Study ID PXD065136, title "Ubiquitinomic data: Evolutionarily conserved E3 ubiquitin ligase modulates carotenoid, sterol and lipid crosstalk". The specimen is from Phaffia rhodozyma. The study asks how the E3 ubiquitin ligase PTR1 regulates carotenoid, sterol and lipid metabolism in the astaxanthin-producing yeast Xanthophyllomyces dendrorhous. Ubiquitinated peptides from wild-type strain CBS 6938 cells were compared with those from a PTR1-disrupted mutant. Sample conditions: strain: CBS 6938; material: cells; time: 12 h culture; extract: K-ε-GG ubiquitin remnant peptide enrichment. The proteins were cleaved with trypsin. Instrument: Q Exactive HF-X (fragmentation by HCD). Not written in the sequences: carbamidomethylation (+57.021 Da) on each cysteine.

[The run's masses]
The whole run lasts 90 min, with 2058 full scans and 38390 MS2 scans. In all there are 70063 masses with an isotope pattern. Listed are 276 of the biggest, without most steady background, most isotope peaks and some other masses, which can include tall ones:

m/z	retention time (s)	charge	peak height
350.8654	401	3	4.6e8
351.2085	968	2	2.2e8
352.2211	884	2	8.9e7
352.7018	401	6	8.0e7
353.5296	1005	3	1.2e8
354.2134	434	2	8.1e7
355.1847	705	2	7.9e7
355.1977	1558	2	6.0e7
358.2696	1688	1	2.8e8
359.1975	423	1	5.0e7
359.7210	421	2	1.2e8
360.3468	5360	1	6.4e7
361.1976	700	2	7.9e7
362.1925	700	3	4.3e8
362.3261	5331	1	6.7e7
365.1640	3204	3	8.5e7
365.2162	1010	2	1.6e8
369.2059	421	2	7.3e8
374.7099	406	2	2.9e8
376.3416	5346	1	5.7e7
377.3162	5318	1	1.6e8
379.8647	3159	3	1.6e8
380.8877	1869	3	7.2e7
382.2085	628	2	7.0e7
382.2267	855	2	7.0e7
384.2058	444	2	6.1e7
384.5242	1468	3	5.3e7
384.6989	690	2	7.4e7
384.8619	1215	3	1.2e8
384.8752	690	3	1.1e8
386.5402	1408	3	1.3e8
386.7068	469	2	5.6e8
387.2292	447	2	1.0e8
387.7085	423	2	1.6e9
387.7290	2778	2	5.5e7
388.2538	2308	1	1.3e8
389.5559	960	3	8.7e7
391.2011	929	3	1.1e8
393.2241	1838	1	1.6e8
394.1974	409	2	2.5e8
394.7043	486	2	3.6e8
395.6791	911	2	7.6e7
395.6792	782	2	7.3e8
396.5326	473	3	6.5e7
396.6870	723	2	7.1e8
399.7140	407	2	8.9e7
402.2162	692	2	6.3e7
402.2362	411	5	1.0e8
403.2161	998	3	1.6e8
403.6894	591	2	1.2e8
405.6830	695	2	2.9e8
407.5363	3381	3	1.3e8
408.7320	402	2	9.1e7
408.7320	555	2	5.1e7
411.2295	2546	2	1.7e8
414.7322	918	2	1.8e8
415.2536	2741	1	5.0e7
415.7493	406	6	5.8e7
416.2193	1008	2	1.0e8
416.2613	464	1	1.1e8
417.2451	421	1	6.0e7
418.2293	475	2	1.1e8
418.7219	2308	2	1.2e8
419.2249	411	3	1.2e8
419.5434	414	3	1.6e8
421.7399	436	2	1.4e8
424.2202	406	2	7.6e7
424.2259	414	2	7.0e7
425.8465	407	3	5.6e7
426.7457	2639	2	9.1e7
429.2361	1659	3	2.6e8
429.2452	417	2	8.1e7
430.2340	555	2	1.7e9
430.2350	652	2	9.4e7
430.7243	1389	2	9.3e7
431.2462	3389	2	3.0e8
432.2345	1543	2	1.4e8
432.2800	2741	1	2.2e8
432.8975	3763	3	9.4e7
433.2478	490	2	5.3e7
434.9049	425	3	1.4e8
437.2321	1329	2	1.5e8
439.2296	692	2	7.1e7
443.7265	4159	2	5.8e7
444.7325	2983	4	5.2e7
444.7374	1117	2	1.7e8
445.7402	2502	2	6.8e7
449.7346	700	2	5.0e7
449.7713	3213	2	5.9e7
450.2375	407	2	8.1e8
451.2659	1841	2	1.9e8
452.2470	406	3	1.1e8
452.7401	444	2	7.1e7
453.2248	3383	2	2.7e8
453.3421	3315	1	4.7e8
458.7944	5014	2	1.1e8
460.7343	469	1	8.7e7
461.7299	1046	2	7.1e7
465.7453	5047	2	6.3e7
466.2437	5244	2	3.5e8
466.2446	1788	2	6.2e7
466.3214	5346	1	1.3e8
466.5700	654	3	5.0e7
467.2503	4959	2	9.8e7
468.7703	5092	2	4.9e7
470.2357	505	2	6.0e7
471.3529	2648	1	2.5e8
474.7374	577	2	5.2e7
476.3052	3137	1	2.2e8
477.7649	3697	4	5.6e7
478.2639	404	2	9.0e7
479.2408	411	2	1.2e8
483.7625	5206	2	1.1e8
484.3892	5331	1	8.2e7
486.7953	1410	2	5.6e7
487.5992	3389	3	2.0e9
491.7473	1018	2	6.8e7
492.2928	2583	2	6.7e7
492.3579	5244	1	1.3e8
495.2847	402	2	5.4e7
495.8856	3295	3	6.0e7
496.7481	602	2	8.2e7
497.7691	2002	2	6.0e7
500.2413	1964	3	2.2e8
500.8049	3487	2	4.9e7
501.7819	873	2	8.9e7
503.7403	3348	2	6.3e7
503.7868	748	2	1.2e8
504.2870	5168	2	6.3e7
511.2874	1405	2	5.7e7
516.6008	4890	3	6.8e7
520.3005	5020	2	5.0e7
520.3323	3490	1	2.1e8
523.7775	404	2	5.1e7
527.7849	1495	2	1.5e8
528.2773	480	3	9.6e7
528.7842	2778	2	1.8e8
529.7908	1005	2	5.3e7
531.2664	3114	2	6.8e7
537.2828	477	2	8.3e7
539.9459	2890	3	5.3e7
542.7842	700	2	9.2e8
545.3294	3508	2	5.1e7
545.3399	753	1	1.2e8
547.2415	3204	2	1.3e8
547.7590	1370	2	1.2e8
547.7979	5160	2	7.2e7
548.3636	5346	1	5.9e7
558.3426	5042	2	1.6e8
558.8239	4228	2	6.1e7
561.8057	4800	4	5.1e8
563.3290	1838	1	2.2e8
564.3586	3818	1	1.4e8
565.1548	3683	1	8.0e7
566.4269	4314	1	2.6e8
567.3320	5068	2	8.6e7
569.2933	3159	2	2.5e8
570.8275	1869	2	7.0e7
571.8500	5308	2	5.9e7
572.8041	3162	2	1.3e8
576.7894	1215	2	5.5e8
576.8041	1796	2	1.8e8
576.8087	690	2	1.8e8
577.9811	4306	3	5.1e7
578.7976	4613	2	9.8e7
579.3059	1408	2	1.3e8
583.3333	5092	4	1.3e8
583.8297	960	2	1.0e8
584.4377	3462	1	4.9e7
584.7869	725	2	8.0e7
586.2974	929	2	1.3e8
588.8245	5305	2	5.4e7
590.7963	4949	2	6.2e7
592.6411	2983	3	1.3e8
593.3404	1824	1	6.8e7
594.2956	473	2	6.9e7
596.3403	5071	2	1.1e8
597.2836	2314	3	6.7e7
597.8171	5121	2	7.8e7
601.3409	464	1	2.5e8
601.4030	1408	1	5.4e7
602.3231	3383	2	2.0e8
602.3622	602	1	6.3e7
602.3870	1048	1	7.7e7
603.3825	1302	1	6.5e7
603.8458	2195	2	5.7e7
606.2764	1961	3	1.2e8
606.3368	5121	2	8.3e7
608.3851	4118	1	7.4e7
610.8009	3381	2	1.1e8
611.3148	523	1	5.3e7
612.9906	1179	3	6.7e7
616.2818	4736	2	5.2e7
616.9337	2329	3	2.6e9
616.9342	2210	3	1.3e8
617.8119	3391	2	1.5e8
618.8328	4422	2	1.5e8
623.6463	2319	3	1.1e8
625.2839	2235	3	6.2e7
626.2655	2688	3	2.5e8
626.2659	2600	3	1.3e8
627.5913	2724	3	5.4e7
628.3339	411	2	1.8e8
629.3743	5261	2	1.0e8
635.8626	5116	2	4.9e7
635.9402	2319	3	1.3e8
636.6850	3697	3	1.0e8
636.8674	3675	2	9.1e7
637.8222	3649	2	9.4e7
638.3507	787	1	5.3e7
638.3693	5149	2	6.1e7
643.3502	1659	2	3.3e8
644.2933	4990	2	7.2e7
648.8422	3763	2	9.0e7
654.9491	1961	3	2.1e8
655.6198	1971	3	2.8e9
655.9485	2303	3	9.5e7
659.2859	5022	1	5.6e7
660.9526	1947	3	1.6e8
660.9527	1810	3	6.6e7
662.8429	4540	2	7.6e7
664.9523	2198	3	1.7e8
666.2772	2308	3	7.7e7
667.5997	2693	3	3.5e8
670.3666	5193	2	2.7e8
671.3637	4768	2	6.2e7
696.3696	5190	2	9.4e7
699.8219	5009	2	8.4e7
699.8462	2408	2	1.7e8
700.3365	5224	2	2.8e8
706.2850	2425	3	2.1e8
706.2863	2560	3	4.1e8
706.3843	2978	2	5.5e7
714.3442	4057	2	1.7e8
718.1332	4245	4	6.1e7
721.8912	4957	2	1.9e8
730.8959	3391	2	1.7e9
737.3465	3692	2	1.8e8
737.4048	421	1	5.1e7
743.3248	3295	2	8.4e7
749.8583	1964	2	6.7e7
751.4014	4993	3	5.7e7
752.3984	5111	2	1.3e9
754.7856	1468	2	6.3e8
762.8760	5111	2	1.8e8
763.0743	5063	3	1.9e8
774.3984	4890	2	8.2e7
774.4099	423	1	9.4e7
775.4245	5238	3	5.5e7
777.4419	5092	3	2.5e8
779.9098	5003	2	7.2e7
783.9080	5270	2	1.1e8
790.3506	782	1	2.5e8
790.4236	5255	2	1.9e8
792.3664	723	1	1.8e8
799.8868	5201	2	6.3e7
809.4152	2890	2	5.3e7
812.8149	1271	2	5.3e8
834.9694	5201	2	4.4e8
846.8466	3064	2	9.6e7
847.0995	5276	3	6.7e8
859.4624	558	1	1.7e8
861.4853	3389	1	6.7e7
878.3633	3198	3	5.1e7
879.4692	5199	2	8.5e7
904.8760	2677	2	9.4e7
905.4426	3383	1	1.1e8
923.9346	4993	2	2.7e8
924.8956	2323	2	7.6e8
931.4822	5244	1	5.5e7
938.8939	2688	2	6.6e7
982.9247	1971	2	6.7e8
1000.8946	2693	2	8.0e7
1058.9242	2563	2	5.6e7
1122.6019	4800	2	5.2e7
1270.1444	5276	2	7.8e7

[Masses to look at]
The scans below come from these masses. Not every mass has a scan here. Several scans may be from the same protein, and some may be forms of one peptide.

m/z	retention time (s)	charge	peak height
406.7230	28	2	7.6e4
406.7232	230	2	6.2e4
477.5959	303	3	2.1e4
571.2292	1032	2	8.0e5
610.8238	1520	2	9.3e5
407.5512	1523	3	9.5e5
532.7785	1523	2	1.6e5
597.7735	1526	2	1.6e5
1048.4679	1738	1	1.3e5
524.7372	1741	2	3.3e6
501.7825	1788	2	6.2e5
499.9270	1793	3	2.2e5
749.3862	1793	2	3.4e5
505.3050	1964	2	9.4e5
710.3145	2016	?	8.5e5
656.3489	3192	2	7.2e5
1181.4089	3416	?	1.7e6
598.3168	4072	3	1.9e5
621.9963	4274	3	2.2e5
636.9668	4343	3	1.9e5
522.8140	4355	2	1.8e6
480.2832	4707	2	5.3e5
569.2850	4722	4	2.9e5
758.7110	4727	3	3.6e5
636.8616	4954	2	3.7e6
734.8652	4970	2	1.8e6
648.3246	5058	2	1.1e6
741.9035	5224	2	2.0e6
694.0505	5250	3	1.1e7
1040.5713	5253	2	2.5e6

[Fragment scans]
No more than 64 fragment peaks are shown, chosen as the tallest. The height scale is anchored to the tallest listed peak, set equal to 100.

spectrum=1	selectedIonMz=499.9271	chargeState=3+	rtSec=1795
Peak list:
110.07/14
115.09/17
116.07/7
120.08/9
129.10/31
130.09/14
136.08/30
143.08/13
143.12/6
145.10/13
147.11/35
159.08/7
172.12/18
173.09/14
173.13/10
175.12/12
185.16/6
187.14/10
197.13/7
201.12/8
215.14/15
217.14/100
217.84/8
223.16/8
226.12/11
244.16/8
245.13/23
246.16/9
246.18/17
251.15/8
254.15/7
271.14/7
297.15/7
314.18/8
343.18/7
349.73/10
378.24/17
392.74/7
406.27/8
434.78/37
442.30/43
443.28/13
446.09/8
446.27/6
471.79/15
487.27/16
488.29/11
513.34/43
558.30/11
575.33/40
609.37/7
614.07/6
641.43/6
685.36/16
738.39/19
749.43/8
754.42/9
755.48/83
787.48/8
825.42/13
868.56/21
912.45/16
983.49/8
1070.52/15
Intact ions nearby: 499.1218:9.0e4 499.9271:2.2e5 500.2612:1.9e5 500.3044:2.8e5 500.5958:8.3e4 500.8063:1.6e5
Suggested sequence: AATALSASSYSK[GG]AR, 99%
Assignments:
175.12  y1+ +R
246.16  y2+ +A
488.29  y3+ +K[GG]
575.33  y4+ +S
738.39  y5+ +Y
825.42  y6+ +S
912.45  y7+ +S
983.49  y8+ +A
1070.52  y9+ +S
143.08  b2+ +AA
558.30  y4-NH3+
226.12  b3-H2O+
297.15  b4-H2O+
115.09  a2+
136.08  Y immonium

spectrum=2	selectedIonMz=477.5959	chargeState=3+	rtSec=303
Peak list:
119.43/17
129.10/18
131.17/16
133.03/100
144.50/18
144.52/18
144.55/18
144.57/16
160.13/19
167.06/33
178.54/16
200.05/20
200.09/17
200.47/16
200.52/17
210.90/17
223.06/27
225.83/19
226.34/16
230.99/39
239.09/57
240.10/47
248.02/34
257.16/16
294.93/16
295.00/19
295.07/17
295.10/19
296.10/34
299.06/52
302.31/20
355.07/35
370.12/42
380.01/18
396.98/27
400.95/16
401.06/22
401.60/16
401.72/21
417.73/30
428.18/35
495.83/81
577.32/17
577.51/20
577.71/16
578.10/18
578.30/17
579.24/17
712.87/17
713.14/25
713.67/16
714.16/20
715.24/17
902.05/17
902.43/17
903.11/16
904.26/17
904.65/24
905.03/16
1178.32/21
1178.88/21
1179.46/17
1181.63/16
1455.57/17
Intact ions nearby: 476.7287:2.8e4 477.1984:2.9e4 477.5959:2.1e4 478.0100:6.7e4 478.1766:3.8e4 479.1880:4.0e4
Suggested sequence: none found

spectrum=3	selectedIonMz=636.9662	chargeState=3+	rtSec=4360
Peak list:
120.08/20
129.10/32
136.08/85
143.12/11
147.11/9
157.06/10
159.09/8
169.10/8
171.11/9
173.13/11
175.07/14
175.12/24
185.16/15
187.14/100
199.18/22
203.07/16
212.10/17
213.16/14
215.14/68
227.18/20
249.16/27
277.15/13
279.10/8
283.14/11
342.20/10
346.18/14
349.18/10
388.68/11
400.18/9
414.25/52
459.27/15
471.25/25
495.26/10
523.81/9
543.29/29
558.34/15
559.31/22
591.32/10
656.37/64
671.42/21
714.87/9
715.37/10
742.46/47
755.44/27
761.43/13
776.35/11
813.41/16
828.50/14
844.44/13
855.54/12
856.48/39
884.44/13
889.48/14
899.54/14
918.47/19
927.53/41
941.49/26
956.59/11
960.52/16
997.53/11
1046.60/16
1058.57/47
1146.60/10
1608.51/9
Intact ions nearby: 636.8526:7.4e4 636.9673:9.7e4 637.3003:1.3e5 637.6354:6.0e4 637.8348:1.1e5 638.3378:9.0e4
Suggested sequence: SDYDPNAWAQAVK[GG]SSR, 99%
Assignments:
175.12  y1+ +R
349.18  y3+ +SS
591.32  y4+ +K[GG]
761.43  y6+ +AV
889.48  y7+ +Q
960.52  y8+ +A
1146.60  y9+ +W
714.87  y12++ +PNA
203.07  b2+ +SD
175.07  a2+
136.08  Y immonium
159.09  W immonium
715.37  y12++ isotope
Likely interfering peptide: TIMATVLEPAAR/2 at m/z 636.85, with b2+ 215.14, b3+ 346.18, y4+ 414.25, y5+ 543.29, y6+ 656.37, y7+ 755.44, y8+ 856.48, y9+ 927.53, y10+ 1058.57

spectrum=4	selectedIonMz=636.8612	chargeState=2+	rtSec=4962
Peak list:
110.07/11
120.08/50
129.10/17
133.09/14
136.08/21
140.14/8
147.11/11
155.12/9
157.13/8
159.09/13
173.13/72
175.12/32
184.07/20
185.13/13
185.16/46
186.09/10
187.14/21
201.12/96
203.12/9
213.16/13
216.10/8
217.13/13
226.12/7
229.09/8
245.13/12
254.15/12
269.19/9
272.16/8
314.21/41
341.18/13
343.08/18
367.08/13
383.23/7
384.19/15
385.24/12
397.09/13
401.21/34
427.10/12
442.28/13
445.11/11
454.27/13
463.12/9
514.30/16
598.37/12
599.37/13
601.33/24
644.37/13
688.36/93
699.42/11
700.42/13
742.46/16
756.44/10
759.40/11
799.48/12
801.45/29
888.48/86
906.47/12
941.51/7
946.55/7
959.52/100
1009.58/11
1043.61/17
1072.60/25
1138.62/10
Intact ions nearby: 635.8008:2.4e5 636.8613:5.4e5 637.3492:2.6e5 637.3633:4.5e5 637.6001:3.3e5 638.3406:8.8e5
Suggested sequence: SLIASISSLPER, 99%
Assignments:
175.12  y1+ +R
401.21  y3+ +PE
514.30  y4+ +L
601.33  y5+ +S
688.36  y6+ +S
801.45  y7+ +I
888.48  y8+ +S
959.52  y9+ +A
1072.60  y10+ +I
201.12  b2+ +SL
314.21  b3+ +I
385.24  b4+ +A
384.19  y3-NH3+
941.51  y9-H2O+
454.27  b5-H2O+
173.13  a2+
157.13  int(IA-CO)
185.13  int(IA)
254.15  int(IAS-H2O)
272.16  int(IAS)

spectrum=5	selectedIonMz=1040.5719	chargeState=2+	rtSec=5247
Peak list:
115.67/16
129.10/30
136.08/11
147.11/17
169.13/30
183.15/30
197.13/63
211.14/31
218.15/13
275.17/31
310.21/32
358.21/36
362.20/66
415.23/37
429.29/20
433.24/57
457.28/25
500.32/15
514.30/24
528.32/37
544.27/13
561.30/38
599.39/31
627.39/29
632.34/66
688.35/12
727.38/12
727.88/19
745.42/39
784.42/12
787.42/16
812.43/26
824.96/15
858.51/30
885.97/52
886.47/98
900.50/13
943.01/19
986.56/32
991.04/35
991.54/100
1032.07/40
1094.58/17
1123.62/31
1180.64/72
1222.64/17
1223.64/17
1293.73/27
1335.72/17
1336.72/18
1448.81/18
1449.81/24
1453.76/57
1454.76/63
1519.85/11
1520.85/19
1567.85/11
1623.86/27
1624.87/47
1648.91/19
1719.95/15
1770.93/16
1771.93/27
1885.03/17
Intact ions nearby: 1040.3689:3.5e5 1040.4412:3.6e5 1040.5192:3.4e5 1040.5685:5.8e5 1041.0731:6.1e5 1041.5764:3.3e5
Suggested sequence: VPIFGICLGHQLLAQASGAK, 99%
Assignments:
147.11  y1+ +K
218.15  y2+ +A
275.17  y3+ +G
362.20  y4+ +S
433.24  y5+ +A
561.30  y6+ +Q
632.34  y7+ +A
745.42  y8+ +L
858.51  y9+ +L
986.56  y10+ +Q
1123.62  y11+ +H
1180.64  y12+ +G
1293.73  y13+ +L
1453.76  y14+ +C
727.38  y14++
1623.86  y16+ +GI
812.43  y16++
1770.93  y17+ +F
885.97  y17++
991.04  y19++ +PI
197.13  b2+ +VP
310.21  b3+ +I
457.28  b4+ +F
514.30  b5+ +G
627.39  b6+ +I
787.42  b7+ +C
900.50  b8+ +L
1094.58  b10+ +GH
1222.64  b11+ +Q
1335.72  b12+ +L
1448.81  b13+ +L
1519.85  b14+ +A
129.10  y1-H2O+
415.23  y5-H2O+
544.27  y6-NH3+
169.13  a2+
429.29  a4+
599.39  a6+
1032.07  p-NH3++
183.15  int(PI-CO)
211.14  int(PI)
358.21  int(PIF)
528.32  int(PIFGI)
688.35  int(PIFGIC)
727.88  y14++ isotope
886.47  y17++ isotope
1223.64  b11+ isotope
1336.72  b12+ isotope
1449.81  b13+ isotope
1454.76  y14+ isotope
1520.85  b14+ isotope
1624.87  y16+ isotope
1771.93  y17+ isotope

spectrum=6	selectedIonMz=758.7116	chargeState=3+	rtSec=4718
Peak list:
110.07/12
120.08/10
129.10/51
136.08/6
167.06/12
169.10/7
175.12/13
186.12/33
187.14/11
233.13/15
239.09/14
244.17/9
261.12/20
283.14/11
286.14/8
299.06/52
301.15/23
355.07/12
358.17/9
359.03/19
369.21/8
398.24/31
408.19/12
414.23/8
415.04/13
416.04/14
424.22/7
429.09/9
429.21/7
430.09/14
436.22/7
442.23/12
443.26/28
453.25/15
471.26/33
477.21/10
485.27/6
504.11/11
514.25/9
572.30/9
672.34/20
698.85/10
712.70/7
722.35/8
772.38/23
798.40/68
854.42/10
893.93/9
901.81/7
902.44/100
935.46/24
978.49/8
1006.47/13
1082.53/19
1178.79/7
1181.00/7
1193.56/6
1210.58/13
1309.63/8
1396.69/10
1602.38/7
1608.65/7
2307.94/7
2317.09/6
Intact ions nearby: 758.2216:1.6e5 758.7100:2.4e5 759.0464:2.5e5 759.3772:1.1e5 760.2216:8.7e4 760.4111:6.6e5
Suggested sequence: GKDGLPYFSVQFHPESSPGPK, 99%
Assignments:
244.17  y2+ +PK
398.24  y4+ +PG
485.27  y5+ +S
572.30  y6+ +S
798.40  y8+ +PE
935.46  y9+ +H
1082.53  y10+ +F
1210.58  y11+ +Q
1396.69  y13+ +SV
698.85  y13++
772.38  y14++ +F
902.44  y16++ +PY
186.12  b2+ +GK
301.15  b3+ +D
358.17  b4+ +G
471.26  b5+ +L
129.10  y1-H2O+
1193.56  y11-NH3+
893.93  y16-NH3++
169.10  b2-NH3+
283.14  b3-H2O+
453.25  b5-H2O+
443.26  a5+
233.13  int(PY-CO)
261.12  int(PY)
286.14  int(DGL)
408.19  int(PYF)
414.23  int(KDGL)
722.35  int(PYFSVQ)
110.07  H immonium
120.08  F immonium
136.08  Y immonium

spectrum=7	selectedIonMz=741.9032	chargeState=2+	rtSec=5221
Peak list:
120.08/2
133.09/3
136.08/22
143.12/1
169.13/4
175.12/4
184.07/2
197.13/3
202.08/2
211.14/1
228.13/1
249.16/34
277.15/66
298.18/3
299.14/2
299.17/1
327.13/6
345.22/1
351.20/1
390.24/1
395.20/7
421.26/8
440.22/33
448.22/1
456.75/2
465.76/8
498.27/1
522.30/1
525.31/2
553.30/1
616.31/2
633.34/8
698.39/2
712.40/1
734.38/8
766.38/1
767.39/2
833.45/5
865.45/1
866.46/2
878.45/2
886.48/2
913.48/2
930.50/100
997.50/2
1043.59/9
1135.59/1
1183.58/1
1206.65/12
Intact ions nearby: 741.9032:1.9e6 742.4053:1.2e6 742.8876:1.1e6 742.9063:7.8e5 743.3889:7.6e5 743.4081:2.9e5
Suggested sequence: IYYLPVTPDFVR, 99%
Assignments:
175.12  y1+ +R
421.26  y3+ +FV
633.34  y5+ +PD
734.38  y6+ +T
833.45  y7+ +V
930.50  y8+ +P
465.76  y8++
1043.59  y9+ +L
522.30  y9++
1206.65  y10+ +Y
277.15  b2+ +IY
440.22  b3+ +Y
553.30  b4+ +L
616.31  y5-NH3+
913.48  y8-NH3+
456.75  y8-H2O++
249.16  a2+
525.31  a4+
169.13  int(PV-CO)
197.13  int(PV)
211.14  int(LP)
298.18  int(PVT)
299.14  int(YY-CO)
327.13  int(YY)
120.08  F immonium
136.08  Y immonium

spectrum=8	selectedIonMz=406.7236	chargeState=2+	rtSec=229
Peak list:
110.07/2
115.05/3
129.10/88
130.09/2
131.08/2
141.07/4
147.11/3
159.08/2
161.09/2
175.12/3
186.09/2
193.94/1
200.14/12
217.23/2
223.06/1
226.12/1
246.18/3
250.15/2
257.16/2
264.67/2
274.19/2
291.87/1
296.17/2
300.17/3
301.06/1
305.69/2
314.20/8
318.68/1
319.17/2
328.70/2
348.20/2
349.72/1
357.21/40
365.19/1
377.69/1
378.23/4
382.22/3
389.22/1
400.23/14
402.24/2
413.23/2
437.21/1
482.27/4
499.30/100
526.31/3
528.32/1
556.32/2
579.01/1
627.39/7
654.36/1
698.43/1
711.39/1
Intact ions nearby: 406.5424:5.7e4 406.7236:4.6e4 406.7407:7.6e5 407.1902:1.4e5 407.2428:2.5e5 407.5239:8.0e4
Suggested sequence: TGQLTHR, 90%
Assignments:
175.12  y1+ +R
413.23  y3+ +TH
526.31  y4+ +L
654.36  y5+ +Q
711.39  y6+ +G
159.08  b2+ +TG
318.68  y5-H2O++
319.17  y5-NH3++
141.07  b2-H2O+
131.08  a2+
110.07  H immonium
Likely interfering peptide: GGAKPQRV/2 at m/z 406.74, with b2+ 115.05, b3+ 186.09, y2+ 274.19, y3+ 402.24, y4+ 499.30, y5+ 627.39, y6+ 698.43

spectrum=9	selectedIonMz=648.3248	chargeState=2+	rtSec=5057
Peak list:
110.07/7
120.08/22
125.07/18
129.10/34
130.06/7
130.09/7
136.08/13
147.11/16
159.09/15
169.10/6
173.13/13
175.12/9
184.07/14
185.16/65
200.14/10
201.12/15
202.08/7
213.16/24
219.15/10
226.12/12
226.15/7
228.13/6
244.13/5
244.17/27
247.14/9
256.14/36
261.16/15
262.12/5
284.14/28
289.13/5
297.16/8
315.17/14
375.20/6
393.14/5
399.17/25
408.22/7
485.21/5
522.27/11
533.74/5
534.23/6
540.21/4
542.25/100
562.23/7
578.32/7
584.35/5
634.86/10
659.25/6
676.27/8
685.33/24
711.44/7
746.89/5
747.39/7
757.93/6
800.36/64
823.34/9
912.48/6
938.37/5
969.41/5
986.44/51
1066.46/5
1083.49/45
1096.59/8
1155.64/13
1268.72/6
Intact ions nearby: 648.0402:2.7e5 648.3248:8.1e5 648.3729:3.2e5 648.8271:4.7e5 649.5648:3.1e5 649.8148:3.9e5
Suggested sequence: VLPWDYNFNK, 99%
Assignments:
147.11  y1+ +K
261.16  y2+ +N
408.22  y3+ +F
522.27  y4+ +N
685.33  y5+ +Y
800.36  y6+ +D
986.44  y7+ +W
1083.49  y8+ +P
542.25  y8++
213.16  b2+ +VL
129.10  y1-H2O+
130.09  y1-NH3+
244.13  y2-NH3+
969.41  y7-NH3+
485.21  y7-NH3++
1066.46  y8-NH3+
533.74  y8-NH3++
185.16  a2+
256.14  int(PW-CO)
262.12  int(NF)
284.14  int(PW)
393.14  int(DYN)
399.17  int(PWD)
540.21  int(DYNF)
562.23  int(PWDY)
676.27  int(PWDYN)
823.34  int(PWDYNF)
120.08  F immonium
136.08  Y immonium
159.09  W immonium
534.23  y8-NH3++ isotope

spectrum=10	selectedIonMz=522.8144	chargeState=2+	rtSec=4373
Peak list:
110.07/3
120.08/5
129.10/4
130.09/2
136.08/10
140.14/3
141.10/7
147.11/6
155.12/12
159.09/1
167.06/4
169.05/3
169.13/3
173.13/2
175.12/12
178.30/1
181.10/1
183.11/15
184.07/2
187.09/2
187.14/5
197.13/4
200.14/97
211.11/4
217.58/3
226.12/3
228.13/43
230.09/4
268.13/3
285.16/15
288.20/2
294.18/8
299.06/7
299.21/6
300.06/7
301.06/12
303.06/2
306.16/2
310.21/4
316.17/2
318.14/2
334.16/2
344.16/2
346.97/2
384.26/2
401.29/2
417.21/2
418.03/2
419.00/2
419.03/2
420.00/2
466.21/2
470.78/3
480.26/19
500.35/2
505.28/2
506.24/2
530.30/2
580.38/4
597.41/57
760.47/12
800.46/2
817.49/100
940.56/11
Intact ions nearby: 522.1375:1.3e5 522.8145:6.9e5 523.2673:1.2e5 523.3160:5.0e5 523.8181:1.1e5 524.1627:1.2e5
Suggested sequence: NIGYPVIIR, 99%
Assignments:
175.12  y1+ +R
288.20  y2+ +I
401.29  y3+ +I
500.35  y4+ +V
597.41  y5+ +P
299.21  y5++
760.47  y6+ +Y
817.49  y7+ +G
228.13  b2+ +NI
285.16  b3+ +G
384.26  y3-NH3+
580.38  y5-NH3+
800.46  y7-NH3+
211.11  b2-NH3+
268.13  b3-NH3+
200.14  a2+
169.13  int(PV-CO)
197.13  int(PV)
310.21  int(PVI)
318.14  int(GYP)
417.21  int(GYPV)
136.08  Y immonium

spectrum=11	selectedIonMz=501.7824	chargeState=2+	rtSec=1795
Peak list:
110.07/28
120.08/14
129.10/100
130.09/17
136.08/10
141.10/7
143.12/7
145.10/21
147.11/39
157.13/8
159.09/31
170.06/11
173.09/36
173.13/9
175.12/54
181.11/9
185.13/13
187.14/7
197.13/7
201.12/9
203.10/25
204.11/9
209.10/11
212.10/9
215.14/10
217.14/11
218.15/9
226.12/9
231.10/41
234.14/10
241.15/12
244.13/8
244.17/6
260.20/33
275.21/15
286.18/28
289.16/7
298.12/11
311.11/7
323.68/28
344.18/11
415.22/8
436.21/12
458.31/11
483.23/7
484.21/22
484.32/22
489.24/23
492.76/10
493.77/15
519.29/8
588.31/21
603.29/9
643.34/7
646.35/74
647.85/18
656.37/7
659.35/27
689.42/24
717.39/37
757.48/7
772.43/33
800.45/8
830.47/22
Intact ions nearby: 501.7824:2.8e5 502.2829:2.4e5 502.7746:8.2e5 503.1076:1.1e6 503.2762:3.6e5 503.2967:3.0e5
Suggested sequence: TAIAPISSSR, 99%
Assignments:
175.12  y1+ +R
436.21  y4+ +SSS
646.35  y6+ +PI
323.68  y6++
717.39  y7+ +A
830.47  y8+ +I
173.09  b2+ +TA
286.18  b3+ +I
145.10  a2+

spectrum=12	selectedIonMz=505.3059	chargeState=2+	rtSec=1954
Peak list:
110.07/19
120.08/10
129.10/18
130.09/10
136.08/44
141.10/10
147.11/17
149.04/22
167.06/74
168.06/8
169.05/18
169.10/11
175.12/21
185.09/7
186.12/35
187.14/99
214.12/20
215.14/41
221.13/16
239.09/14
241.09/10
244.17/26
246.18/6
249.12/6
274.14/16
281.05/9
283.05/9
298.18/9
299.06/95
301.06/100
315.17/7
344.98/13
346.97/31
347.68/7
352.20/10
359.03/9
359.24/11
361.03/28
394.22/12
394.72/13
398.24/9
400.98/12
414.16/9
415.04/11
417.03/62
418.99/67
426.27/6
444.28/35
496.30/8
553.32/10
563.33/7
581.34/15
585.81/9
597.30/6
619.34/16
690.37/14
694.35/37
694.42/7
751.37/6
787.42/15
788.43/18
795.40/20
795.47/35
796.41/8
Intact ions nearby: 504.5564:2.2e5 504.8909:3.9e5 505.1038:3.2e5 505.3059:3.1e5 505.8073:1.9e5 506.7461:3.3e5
Suggested sequence: TLTLHPTVK, 99%
Assignments:
147.11  y1+ +K
246.18  y2+ +V
444.28  y4+ +PT
581.34  y5+ +H
694.42  y6+ +L
795.47  y7+ +T
398.24  y7++
215.14  b2+ +TL
129.10  y1-H2O+
130.09  y1-NH3+
426.27  y4-H2O+
563.33  y5-H2O+
298.18  b3-H2O+
187.14  a2+
496.30  p-H2O++
352.20  int(TLH)
110.07  H immonium

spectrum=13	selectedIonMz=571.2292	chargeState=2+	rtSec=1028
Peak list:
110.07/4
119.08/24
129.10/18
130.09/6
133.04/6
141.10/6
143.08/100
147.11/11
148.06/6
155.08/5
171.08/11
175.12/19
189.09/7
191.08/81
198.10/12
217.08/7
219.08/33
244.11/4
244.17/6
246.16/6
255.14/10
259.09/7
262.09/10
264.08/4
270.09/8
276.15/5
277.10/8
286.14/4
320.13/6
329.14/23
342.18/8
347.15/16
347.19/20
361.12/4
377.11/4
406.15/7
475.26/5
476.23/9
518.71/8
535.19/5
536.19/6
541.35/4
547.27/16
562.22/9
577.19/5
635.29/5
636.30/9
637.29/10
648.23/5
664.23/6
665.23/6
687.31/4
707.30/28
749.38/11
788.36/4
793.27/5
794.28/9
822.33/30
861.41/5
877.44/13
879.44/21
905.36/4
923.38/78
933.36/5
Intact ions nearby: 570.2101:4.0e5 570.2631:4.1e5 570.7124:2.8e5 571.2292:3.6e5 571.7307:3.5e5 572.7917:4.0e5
Suggested sequence: SMTDCAEAEK, 99%
Assignments:
147.11  y1+ +K
276.15  y2+ +E
347.19  y3+ +A
476.23  y4+ +E
547.27  y5+ +A
707.30  y6+ +C
822.33  y7+ +D
923.38  y8+ +T
219.08  b2+ +SM
320.13  b3+ +T
129.10  y1-H2O+
130.09  y1-NH3+
905.36  y8-H2O+
518.71  y9-H2O++
191.08  a2+
562.22  p-H2O++
189.09  int(TD-CO)
217.08  int(TD)
361.12  int(CAE)
377.11  int(TDC)
133.04  C(cam) immonium

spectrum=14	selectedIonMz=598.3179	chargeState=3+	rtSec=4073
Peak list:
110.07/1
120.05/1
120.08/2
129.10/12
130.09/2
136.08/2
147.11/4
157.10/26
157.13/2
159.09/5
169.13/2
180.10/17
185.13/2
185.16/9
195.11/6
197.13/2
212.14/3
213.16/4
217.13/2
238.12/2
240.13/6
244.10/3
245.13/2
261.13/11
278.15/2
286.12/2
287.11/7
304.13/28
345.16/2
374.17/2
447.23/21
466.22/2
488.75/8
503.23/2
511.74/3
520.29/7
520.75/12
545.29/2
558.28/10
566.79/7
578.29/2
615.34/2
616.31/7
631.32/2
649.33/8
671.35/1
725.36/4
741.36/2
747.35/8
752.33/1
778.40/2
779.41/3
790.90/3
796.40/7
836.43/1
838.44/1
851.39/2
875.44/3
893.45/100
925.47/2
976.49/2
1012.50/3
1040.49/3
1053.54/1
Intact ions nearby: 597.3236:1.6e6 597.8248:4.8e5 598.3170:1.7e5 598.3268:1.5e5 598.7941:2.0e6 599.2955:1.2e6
Suggested sequence: LVVGAYHTSFSHYLAK, 65% / none of these, 35%
Assignments:
147.11  y1+ +K
1053.54  y9+
741.36  y13++
790.90  y14++ +V
213.16  b2+ +LV
129.10  y1-H2O+
130.09  y1-NH3+
185.16  a2+
110.07  H immonium
120.08  F immonium
136.08  Y immonium

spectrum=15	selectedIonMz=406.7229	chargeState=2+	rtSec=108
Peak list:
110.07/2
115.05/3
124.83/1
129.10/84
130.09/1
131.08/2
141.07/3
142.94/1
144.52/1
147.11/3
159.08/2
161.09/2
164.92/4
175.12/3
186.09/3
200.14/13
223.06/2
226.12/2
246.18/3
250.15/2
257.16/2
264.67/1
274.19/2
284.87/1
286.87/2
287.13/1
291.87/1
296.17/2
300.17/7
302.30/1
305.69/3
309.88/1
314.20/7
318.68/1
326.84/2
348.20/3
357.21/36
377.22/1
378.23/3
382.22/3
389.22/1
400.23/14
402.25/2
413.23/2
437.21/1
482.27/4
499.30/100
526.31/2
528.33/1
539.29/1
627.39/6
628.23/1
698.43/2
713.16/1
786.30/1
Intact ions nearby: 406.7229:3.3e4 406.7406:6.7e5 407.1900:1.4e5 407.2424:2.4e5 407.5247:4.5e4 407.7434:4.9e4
The same precursor as scan 8, but 2 min earlier. Shared peaks include that scan's b2+, y1+, y3+ and y4+.
Suggested sequence: TGQLTHR, 60% / none of these, 40%
Assignments:
175.12  y1+ +R
413.23  y3+ +TH
526.31  y4+ +L
159.08  b2+ +TG
287.13  b3+ +Q
318.68  y5-H2O++
141.07  b2-H2O+
131.08  a2+
110.07  H immonium
Likely interfering peptide: GGAKPQRV/2 at m/z 406.74, with b2+ 115.05, b3+ 186.09, y2+ 274.19, y3+ 402.25, y4+ 499.30, b6+ 539.29, y5+ 627.39, y6+ 698.43

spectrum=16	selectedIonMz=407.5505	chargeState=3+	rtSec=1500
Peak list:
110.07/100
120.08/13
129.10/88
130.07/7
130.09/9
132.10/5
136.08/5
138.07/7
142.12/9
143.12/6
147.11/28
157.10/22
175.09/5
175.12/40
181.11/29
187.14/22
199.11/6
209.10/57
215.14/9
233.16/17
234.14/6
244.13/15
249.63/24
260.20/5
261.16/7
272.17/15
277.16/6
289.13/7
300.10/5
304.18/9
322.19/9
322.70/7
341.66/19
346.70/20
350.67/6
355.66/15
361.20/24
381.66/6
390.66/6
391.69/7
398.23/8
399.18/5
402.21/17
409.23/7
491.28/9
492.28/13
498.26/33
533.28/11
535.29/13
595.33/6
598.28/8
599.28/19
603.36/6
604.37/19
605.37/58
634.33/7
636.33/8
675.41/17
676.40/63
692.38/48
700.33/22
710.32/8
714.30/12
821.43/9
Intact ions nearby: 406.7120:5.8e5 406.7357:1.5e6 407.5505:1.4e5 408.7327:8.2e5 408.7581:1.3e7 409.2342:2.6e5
Suggested sequence: GVSGVEPSVHPR, 99%
Assignments:
175.12  y1+ +R
272.17  y2+ +P
409.23  y3+ +H
595.33  y5+ +SV
692.38  y6+ +P
346.70  y6++
821.43  y7+ +E
157.10  b2+ +GV
244.13  b3+ +S
402.21  y7-H2O++
129.10  a2+
110.07  H immonium

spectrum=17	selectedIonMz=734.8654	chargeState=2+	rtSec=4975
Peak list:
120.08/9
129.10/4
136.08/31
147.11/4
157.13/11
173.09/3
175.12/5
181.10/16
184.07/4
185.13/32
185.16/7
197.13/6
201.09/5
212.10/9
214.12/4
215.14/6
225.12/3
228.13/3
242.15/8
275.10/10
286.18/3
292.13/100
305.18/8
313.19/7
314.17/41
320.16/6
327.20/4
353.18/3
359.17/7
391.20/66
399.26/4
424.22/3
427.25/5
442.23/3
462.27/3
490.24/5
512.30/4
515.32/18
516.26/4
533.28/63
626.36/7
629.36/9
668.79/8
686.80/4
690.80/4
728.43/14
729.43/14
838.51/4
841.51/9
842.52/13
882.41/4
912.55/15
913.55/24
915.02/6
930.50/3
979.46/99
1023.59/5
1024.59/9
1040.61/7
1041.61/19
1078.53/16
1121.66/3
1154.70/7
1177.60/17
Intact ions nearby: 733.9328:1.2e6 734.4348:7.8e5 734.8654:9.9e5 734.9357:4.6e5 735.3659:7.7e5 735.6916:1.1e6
Suggested sequence: YQVVPFSDPNFR, 99%
Assignments:
175.12  y1+ +R
533.28  y4+ +PNF
882.41  y7+ +FSD
979.46  y8+ +P
490.24  y8++
1078.53  y9+ +V
1177.60  y10+ +V
292.13  b2+ +YQ
391.20  b3+ +V
516.26  y4-NH3+
359.17  y6-H2O++
275.10  b2-NH3+
197.13  int(VP)
212.10  int(PN)
228.13  int(QV)
327.20  int(QVV)
120.08  F immonium
136.08  Y immonium
Likely interfering peptide: LAEIQAIVNPISAK/2 at m/z 733.93, with y1+ 147.11, b2+ 185.13, y3+ 305.18, b3+ 314.17, b4+ 427.25, y5+ 515.32, y6+ 629.36, y7+ 728.43, y8+ 841.51, y9+ 912.55, y10+ 1040.61

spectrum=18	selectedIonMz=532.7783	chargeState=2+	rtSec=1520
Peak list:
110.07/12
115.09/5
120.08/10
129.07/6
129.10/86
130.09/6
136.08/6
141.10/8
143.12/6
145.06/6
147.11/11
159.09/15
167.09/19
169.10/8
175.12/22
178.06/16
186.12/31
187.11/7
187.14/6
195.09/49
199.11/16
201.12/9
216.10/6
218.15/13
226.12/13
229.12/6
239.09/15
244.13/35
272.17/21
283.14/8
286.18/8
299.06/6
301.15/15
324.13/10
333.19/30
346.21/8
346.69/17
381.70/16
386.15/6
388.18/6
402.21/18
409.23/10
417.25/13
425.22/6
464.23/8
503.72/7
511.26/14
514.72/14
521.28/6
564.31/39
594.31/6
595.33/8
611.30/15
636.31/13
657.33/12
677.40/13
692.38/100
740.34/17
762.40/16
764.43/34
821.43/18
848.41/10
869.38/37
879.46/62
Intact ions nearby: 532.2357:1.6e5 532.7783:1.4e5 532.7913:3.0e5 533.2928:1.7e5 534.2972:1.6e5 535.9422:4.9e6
Against scan 16, this peptide measures about 156.09 Da lighter. The two peak together, so the shorter may have broken off the longer in the ion source. The peaks in common include scan 16's y1+, y2+, y3+, y5+, y6+, y6++ and y7+.
Suggested sequence: SGVEPSVHPR, 99%
Assignments:
175.12  y1+ +R
272.17  y2+ +P
409.23  y3+ +H
595.33  y5+ +SV
692.38  y6+ +P
346.69  y6++
821.43  y7+ +E
145.06  b2+ +SG
244.13  b3+ +V
402.21  y7-H2O++
226.12  b3-H2O+
110.07  H immonium

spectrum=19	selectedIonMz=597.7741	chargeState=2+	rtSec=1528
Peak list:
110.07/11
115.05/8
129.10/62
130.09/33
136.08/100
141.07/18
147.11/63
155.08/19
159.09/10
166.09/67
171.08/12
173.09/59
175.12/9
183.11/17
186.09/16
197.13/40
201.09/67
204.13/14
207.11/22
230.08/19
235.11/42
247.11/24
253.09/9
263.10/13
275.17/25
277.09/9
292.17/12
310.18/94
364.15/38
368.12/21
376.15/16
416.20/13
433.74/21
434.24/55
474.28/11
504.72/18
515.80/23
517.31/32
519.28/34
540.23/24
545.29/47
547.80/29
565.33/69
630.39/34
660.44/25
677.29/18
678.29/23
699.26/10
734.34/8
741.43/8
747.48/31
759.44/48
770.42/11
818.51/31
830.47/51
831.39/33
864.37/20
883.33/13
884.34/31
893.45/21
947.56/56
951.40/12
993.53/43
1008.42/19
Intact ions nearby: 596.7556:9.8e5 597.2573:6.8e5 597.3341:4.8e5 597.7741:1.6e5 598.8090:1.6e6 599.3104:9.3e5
Suggested sequence: DFTPSTQENR, 60% / none of these, 40%
Assignments:
175.12  y1+ +R
734.34  y6+
831.39  y7+ +P
416.20  y7++
263.10  b2+ +DF
364.15  b3+ +T
235.11  a2+
Likely interfering peptide: GGAGSWHDDYK/2 at m/z 596.76, with b2+ 115.05, y1+ 147.11, b3+ 186.09, y2+ 310.18, y4+ 540.23, y5+ 677.29, b9+ 883.33

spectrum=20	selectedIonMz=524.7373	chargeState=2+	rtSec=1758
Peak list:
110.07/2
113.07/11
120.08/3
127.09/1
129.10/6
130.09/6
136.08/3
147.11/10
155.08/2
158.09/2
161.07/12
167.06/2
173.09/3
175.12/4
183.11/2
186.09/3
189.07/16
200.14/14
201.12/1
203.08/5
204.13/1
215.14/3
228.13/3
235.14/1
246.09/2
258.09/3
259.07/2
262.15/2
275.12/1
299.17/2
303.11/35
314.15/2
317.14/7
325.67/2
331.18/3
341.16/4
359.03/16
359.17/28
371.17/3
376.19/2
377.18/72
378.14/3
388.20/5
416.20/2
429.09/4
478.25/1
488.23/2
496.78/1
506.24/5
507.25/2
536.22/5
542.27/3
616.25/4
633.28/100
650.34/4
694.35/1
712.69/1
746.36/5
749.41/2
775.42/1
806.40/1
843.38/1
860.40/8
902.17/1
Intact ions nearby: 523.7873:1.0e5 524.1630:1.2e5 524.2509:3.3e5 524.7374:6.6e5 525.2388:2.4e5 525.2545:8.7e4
Suggested sequence: GMNIPCNSR, 99%
Assignments:
175.12  y1+ +R
262.15  y2+ +S
376.19  y3+ +N
536.22  y4+ +C
633.28  y5+ +P
317.14  y5++
746.36  y6+ +I
860.40  y7+ +N
189.07  b2+ +GM
303.11  b3+ +N
416.20  b4+ +I
158.09  y1-NH3+
359.17  y3-NH3+
616.25  y5-NH3+
843.38  y7-NH3+
161.07  a2+
275.12  a3+
388.20  a4+
200.14  int(NI-CO)
228.13  int(NI)
246.09  int(MN)
258.09  int(PC)
371.17  int(IPC)

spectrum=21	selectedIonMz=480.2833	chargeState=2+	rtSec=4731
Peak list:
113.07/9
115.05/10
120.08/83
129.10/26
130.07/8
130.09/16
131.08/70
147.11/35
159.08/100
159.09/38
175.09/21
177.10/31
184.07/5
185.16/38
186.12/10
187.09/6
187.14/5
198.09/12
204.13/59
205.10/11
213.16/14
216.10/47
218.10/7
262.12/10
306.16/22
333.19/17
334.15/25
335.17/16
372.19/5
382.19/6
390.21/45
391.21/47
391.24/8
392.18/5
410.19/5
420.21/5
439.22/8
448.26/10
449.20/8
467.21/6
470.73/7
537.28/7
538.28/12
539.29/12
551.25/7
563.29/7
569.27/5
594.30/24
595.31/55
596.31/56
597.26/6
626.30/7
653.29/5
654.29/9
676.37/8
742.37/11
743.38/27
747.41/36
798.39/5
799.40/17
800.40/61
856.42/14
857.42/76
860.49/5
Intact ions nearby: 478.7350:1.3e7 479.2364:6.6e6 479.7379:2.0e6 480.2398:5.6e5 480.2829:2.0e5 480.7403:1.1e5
Suggested sequence: VLALDLGMK, 90%
Assignments:
147.11  y1+ +K
335.17  y3+ +GM
448.26  y4+ +L
563.29  y5+ +D
676.37  y6+ +L
747.41  y7+ +A
860.49  y8+ +L
213.16  b2+ +VL
129.10  y1-H2O+
130.09  y1-NH3+
185.16  a2+
Likely interfering peptide: TGGFGFWGK/2 at m/z 478.73, with b2+ 159.08, y2+ 204.13, b3+ 216.10, y3+ 390.21, y4+ 537.28, y5+ 594.30, y7+ 798.39

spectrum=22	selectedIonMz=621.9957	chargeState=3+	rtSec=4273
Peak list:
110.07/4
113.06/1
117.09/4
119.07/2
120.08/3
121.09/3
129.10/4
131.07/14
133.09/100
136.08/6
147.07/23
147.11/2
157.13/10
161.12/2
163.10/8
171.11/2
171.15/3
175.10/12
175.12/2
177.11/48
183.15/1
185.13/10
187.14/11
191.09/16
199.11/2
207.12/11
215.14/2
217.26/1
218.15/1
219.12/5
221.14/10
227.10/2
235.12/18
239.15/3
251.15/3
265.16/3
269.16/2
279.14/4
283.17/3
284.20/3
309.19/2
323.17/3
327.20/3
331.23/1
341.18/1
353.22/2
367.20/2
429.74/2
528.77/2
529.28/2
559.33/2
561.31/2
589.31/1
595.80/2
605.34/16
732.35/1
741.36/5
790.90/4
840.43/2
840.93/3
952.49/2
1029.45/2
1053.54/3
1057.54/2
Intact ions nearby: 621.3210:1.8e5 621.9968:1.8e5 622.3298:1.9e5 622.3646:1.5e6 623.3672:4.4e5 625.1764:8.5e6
Suggested sequence: ALVVGAYHTSFSHYLAK, 90%
Assignments:
147.11  y1+ +K
218.15  y2+ +A
331.23  y3+ +L
952.49  y8+
1053.54  y9+ +T
595.80  y10++ +H
741.36  y13++ +GAY
790.90  y14++ +V
840.43  y15++ +V
185.13  b2+ +AL
284.20  b3+ +V
129.10  y1-H2O+
732.35  y13-H2O++
157.13  a2+
110.07  H immonium
120.08  F immonium
136.08  Y immonium
840.93  y15++ isotope

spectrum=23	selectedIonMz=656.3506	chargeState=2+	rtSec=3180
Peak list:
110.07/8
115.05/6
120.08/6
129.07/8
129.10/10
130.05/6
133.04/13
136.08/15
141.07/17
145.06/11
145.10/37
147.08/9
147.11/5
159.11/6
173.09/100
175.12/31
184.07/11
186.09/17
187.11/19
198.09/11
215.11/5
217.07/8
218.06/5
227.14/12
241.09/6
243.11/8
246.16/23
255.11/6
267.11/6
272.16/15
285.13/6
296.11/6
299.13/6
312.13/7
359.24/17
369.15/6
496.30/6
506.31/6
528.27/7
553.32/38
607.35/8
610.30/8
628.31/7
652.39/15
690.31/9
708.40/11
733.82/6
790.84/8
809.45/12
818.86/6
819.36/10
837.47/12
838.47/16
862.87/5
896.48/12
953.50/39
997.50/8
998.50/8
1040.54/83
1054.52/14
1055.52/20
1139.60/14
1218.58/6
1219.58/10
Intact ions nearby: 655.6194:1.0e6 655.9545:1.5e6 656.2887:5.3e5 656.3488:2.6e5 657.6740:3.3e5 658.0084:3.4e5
Suggested sequence: TAVSGSTTTFLAR, 99%
Assignments:
175.12  y1+ +R
246.16  y2+ +A
359.24  y3+ +L
506.31  y4+ +F
607.35  y5+ +T
708.40  y6+ +T
809.45  y7+ +T
896.48  y8+ +S
953.50  y9+ +G
1040.54  y10+ +S
1139.60  y11+ +V
173.09  b2+ +TA
272.16  b3+ +V
145.10  a2+
145.06  int(SG)
159.11  int(VS-CO)
187.11  int(VS)
120.08  F immonium
Likely interfering peptide: GGAGSGGGSCYGCGQVGHLAR/3 at m/z 655.62, with b2+ 115.05, b3+ 186.09, b4+ 243.11, y4+ 496.30, y5+ 553.32, y6+ 652.39, y8+ 837.47, y9+ 997.50, y10+ 1054.52

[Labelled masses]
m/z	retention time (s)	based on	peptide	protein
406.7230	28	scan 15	TGQLTHR (uncertain)	Zn(2)-C6 fungal-type DNA-binding domain (A0A0F7SNE2), if the peptide is right
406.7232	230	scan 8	TGQLTHR	Zn(2)-C6 fungal-type DNA-binding domain (A0A0F7SNE2)
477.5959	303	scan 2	unassigned	-
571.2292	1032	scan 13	SMTDCAEAEK	Ammonium-dependent carbamoyl phosphate synthetase (A0A0F7SR08)
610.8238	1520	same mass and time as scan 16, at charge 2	GVSGVEPSVHPR	Ammonium-dependent carbamoyl phosphate synthetase (A0A0F7SR08)
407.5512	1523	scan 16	GVSGVEPSVHPR	Ammonium-dependent carbamoyl phosphate synthetase (A0A0F7SR08)
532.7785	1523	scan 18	SGVEPSVHPR	Ammonium-dependent carbamoyl phosphate synthetase (A0A0F7SR08)
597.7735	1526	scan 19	DFTPSTQENR (uncertain)	Ammonium-dependent carbamoyl phosphate synthetase (A0A0F7SR08), if the peptide is right
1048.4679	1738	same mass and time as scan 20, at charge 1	GMNIPCNSR	Ammonium-dependent carbamoyl phosphate synthetase (A0A0F7SR08)
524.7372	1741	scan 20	GMNIPCNSR	Ammonium-dependent carbamoyl phosphate synthetase (A0A0F7SR08)
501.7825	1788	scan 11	TAIAPISSSR	Zn(2)-C6 fungal-type DNA-binding domain (A0A0F7SNE2)
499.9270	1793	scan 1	AATALSASSYSK[GG]AR	Zn(2)-C6 fungal-type DNA-binding domain (A0A0F7SNE2)
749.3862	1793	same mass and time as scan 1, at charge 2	AATALSASSYSK[GG]AR	Zn(2)-C6 fungal-type DNA-binding domain (A0A0F7SNE2)
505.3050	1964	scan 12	TLTLHPTVK	Zn(2)-C6 fungal-type DNA-binding domain (A0A0F7SNE2)
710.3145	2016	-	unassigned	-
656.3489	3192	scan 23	TAVSGSTTTFLAR	Zn(2)-C6 fungal-type DNA-binding domain (A0A0F7SNE2)
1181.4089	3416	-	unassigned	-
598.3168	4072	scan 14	LVVGAYHTSFSHYLAK (uncertain)	Ammonium-dependent carbamoyl phosphate synthetase (A0A0F7SR08), if the peptide is right
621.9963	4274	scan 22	ALVVGAYHTSFSHYLAK	Ammonium-dependent carbamoyl phosphate synthetase (A0A0F7SR08)
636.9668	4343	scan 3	SDYDPNAWAQAVK[GG]SSR	Zn(2)-C6 fungal-type DNA-binding domain (A0A0F7SNE2)
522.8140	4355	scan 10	NIGYPVIIR	Ammonium-dependent carbamoyl phosphate synthetase (A0A0F7SR08)
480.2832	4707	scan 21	VLALDLGMK	Ammonium-dependent carbamoyl phosphate synthetase (A0A0F7SR08)
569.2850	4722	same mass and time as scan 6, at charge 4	GKDGLPYFSVQFHPESSPGPK	Ammonium-dependent carbamoyl phosphate synthetase (A0A0F7SR08)
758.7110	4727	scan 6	GKDGLPYFSVQFHPESSPGPK	Ammonium-dependent carbamoyl phosphate synthetase (A0A0F7SR08)
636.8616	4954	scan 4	SLIASISSLPER	Ammonium-dependent carbamoyl phosphate synthetase (A0A0F7SR08)
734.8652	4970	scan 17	YQVVPFSDPNFR	Ammonium-dependent carbamoyl phosphate synthetase (A0A0F7SR08)
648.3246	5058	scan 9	VLPWDYNFNK	Ammonium-dependent carbamoyl phosphate synthetase (A0A0F7SR08)
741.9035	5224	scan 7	IYYLPVTPDFVR	Ammonium-dependent carbamoyl phosphate synthetase (A0A0F7SR08)
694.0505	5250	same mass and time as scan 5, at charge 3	VPIFGICLGHQLLAQASGAK	Ammonium-dependent carbamoyl phosphate synthetase (A0A0F7SR08)
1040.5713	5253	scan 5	VPIFGICLGHQLLAQASGAK	Ammonium-dependent carbamoyl phosphate synthetase (A0A0F7SR08)

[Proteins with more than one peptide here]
- Scans 1, 3, 8, 11, 12 and 23: 6 peptides of Zn(2)-C6 fungal-type DNA-binding domain (A0A0F7SNE2, Phaffia rhodozyma). These scans cover residues 139-148, 386-394, 415-427, 1216-1222, 1819-1832 and 2126-2141 of its 2221 residues. Scan 15 may belong here too.
- Scans 4, 5, 6, 7, 9, 10, 13, 16, 17, 18, 20, 21 and 22: 13 peptides of Ammonium-dependent carbamoyl phosphate synthetase (A0A0F7SR08, Phaffia rhodozyma). These scans cover residues 189-205, 259-270, 296-307, 325-336, 343-351, 367-376, 413-432, 442-450, 493-513, 525-534, 614-625 and 709-717 of its 2335 residues. Scans 14 and 19 may belong here too.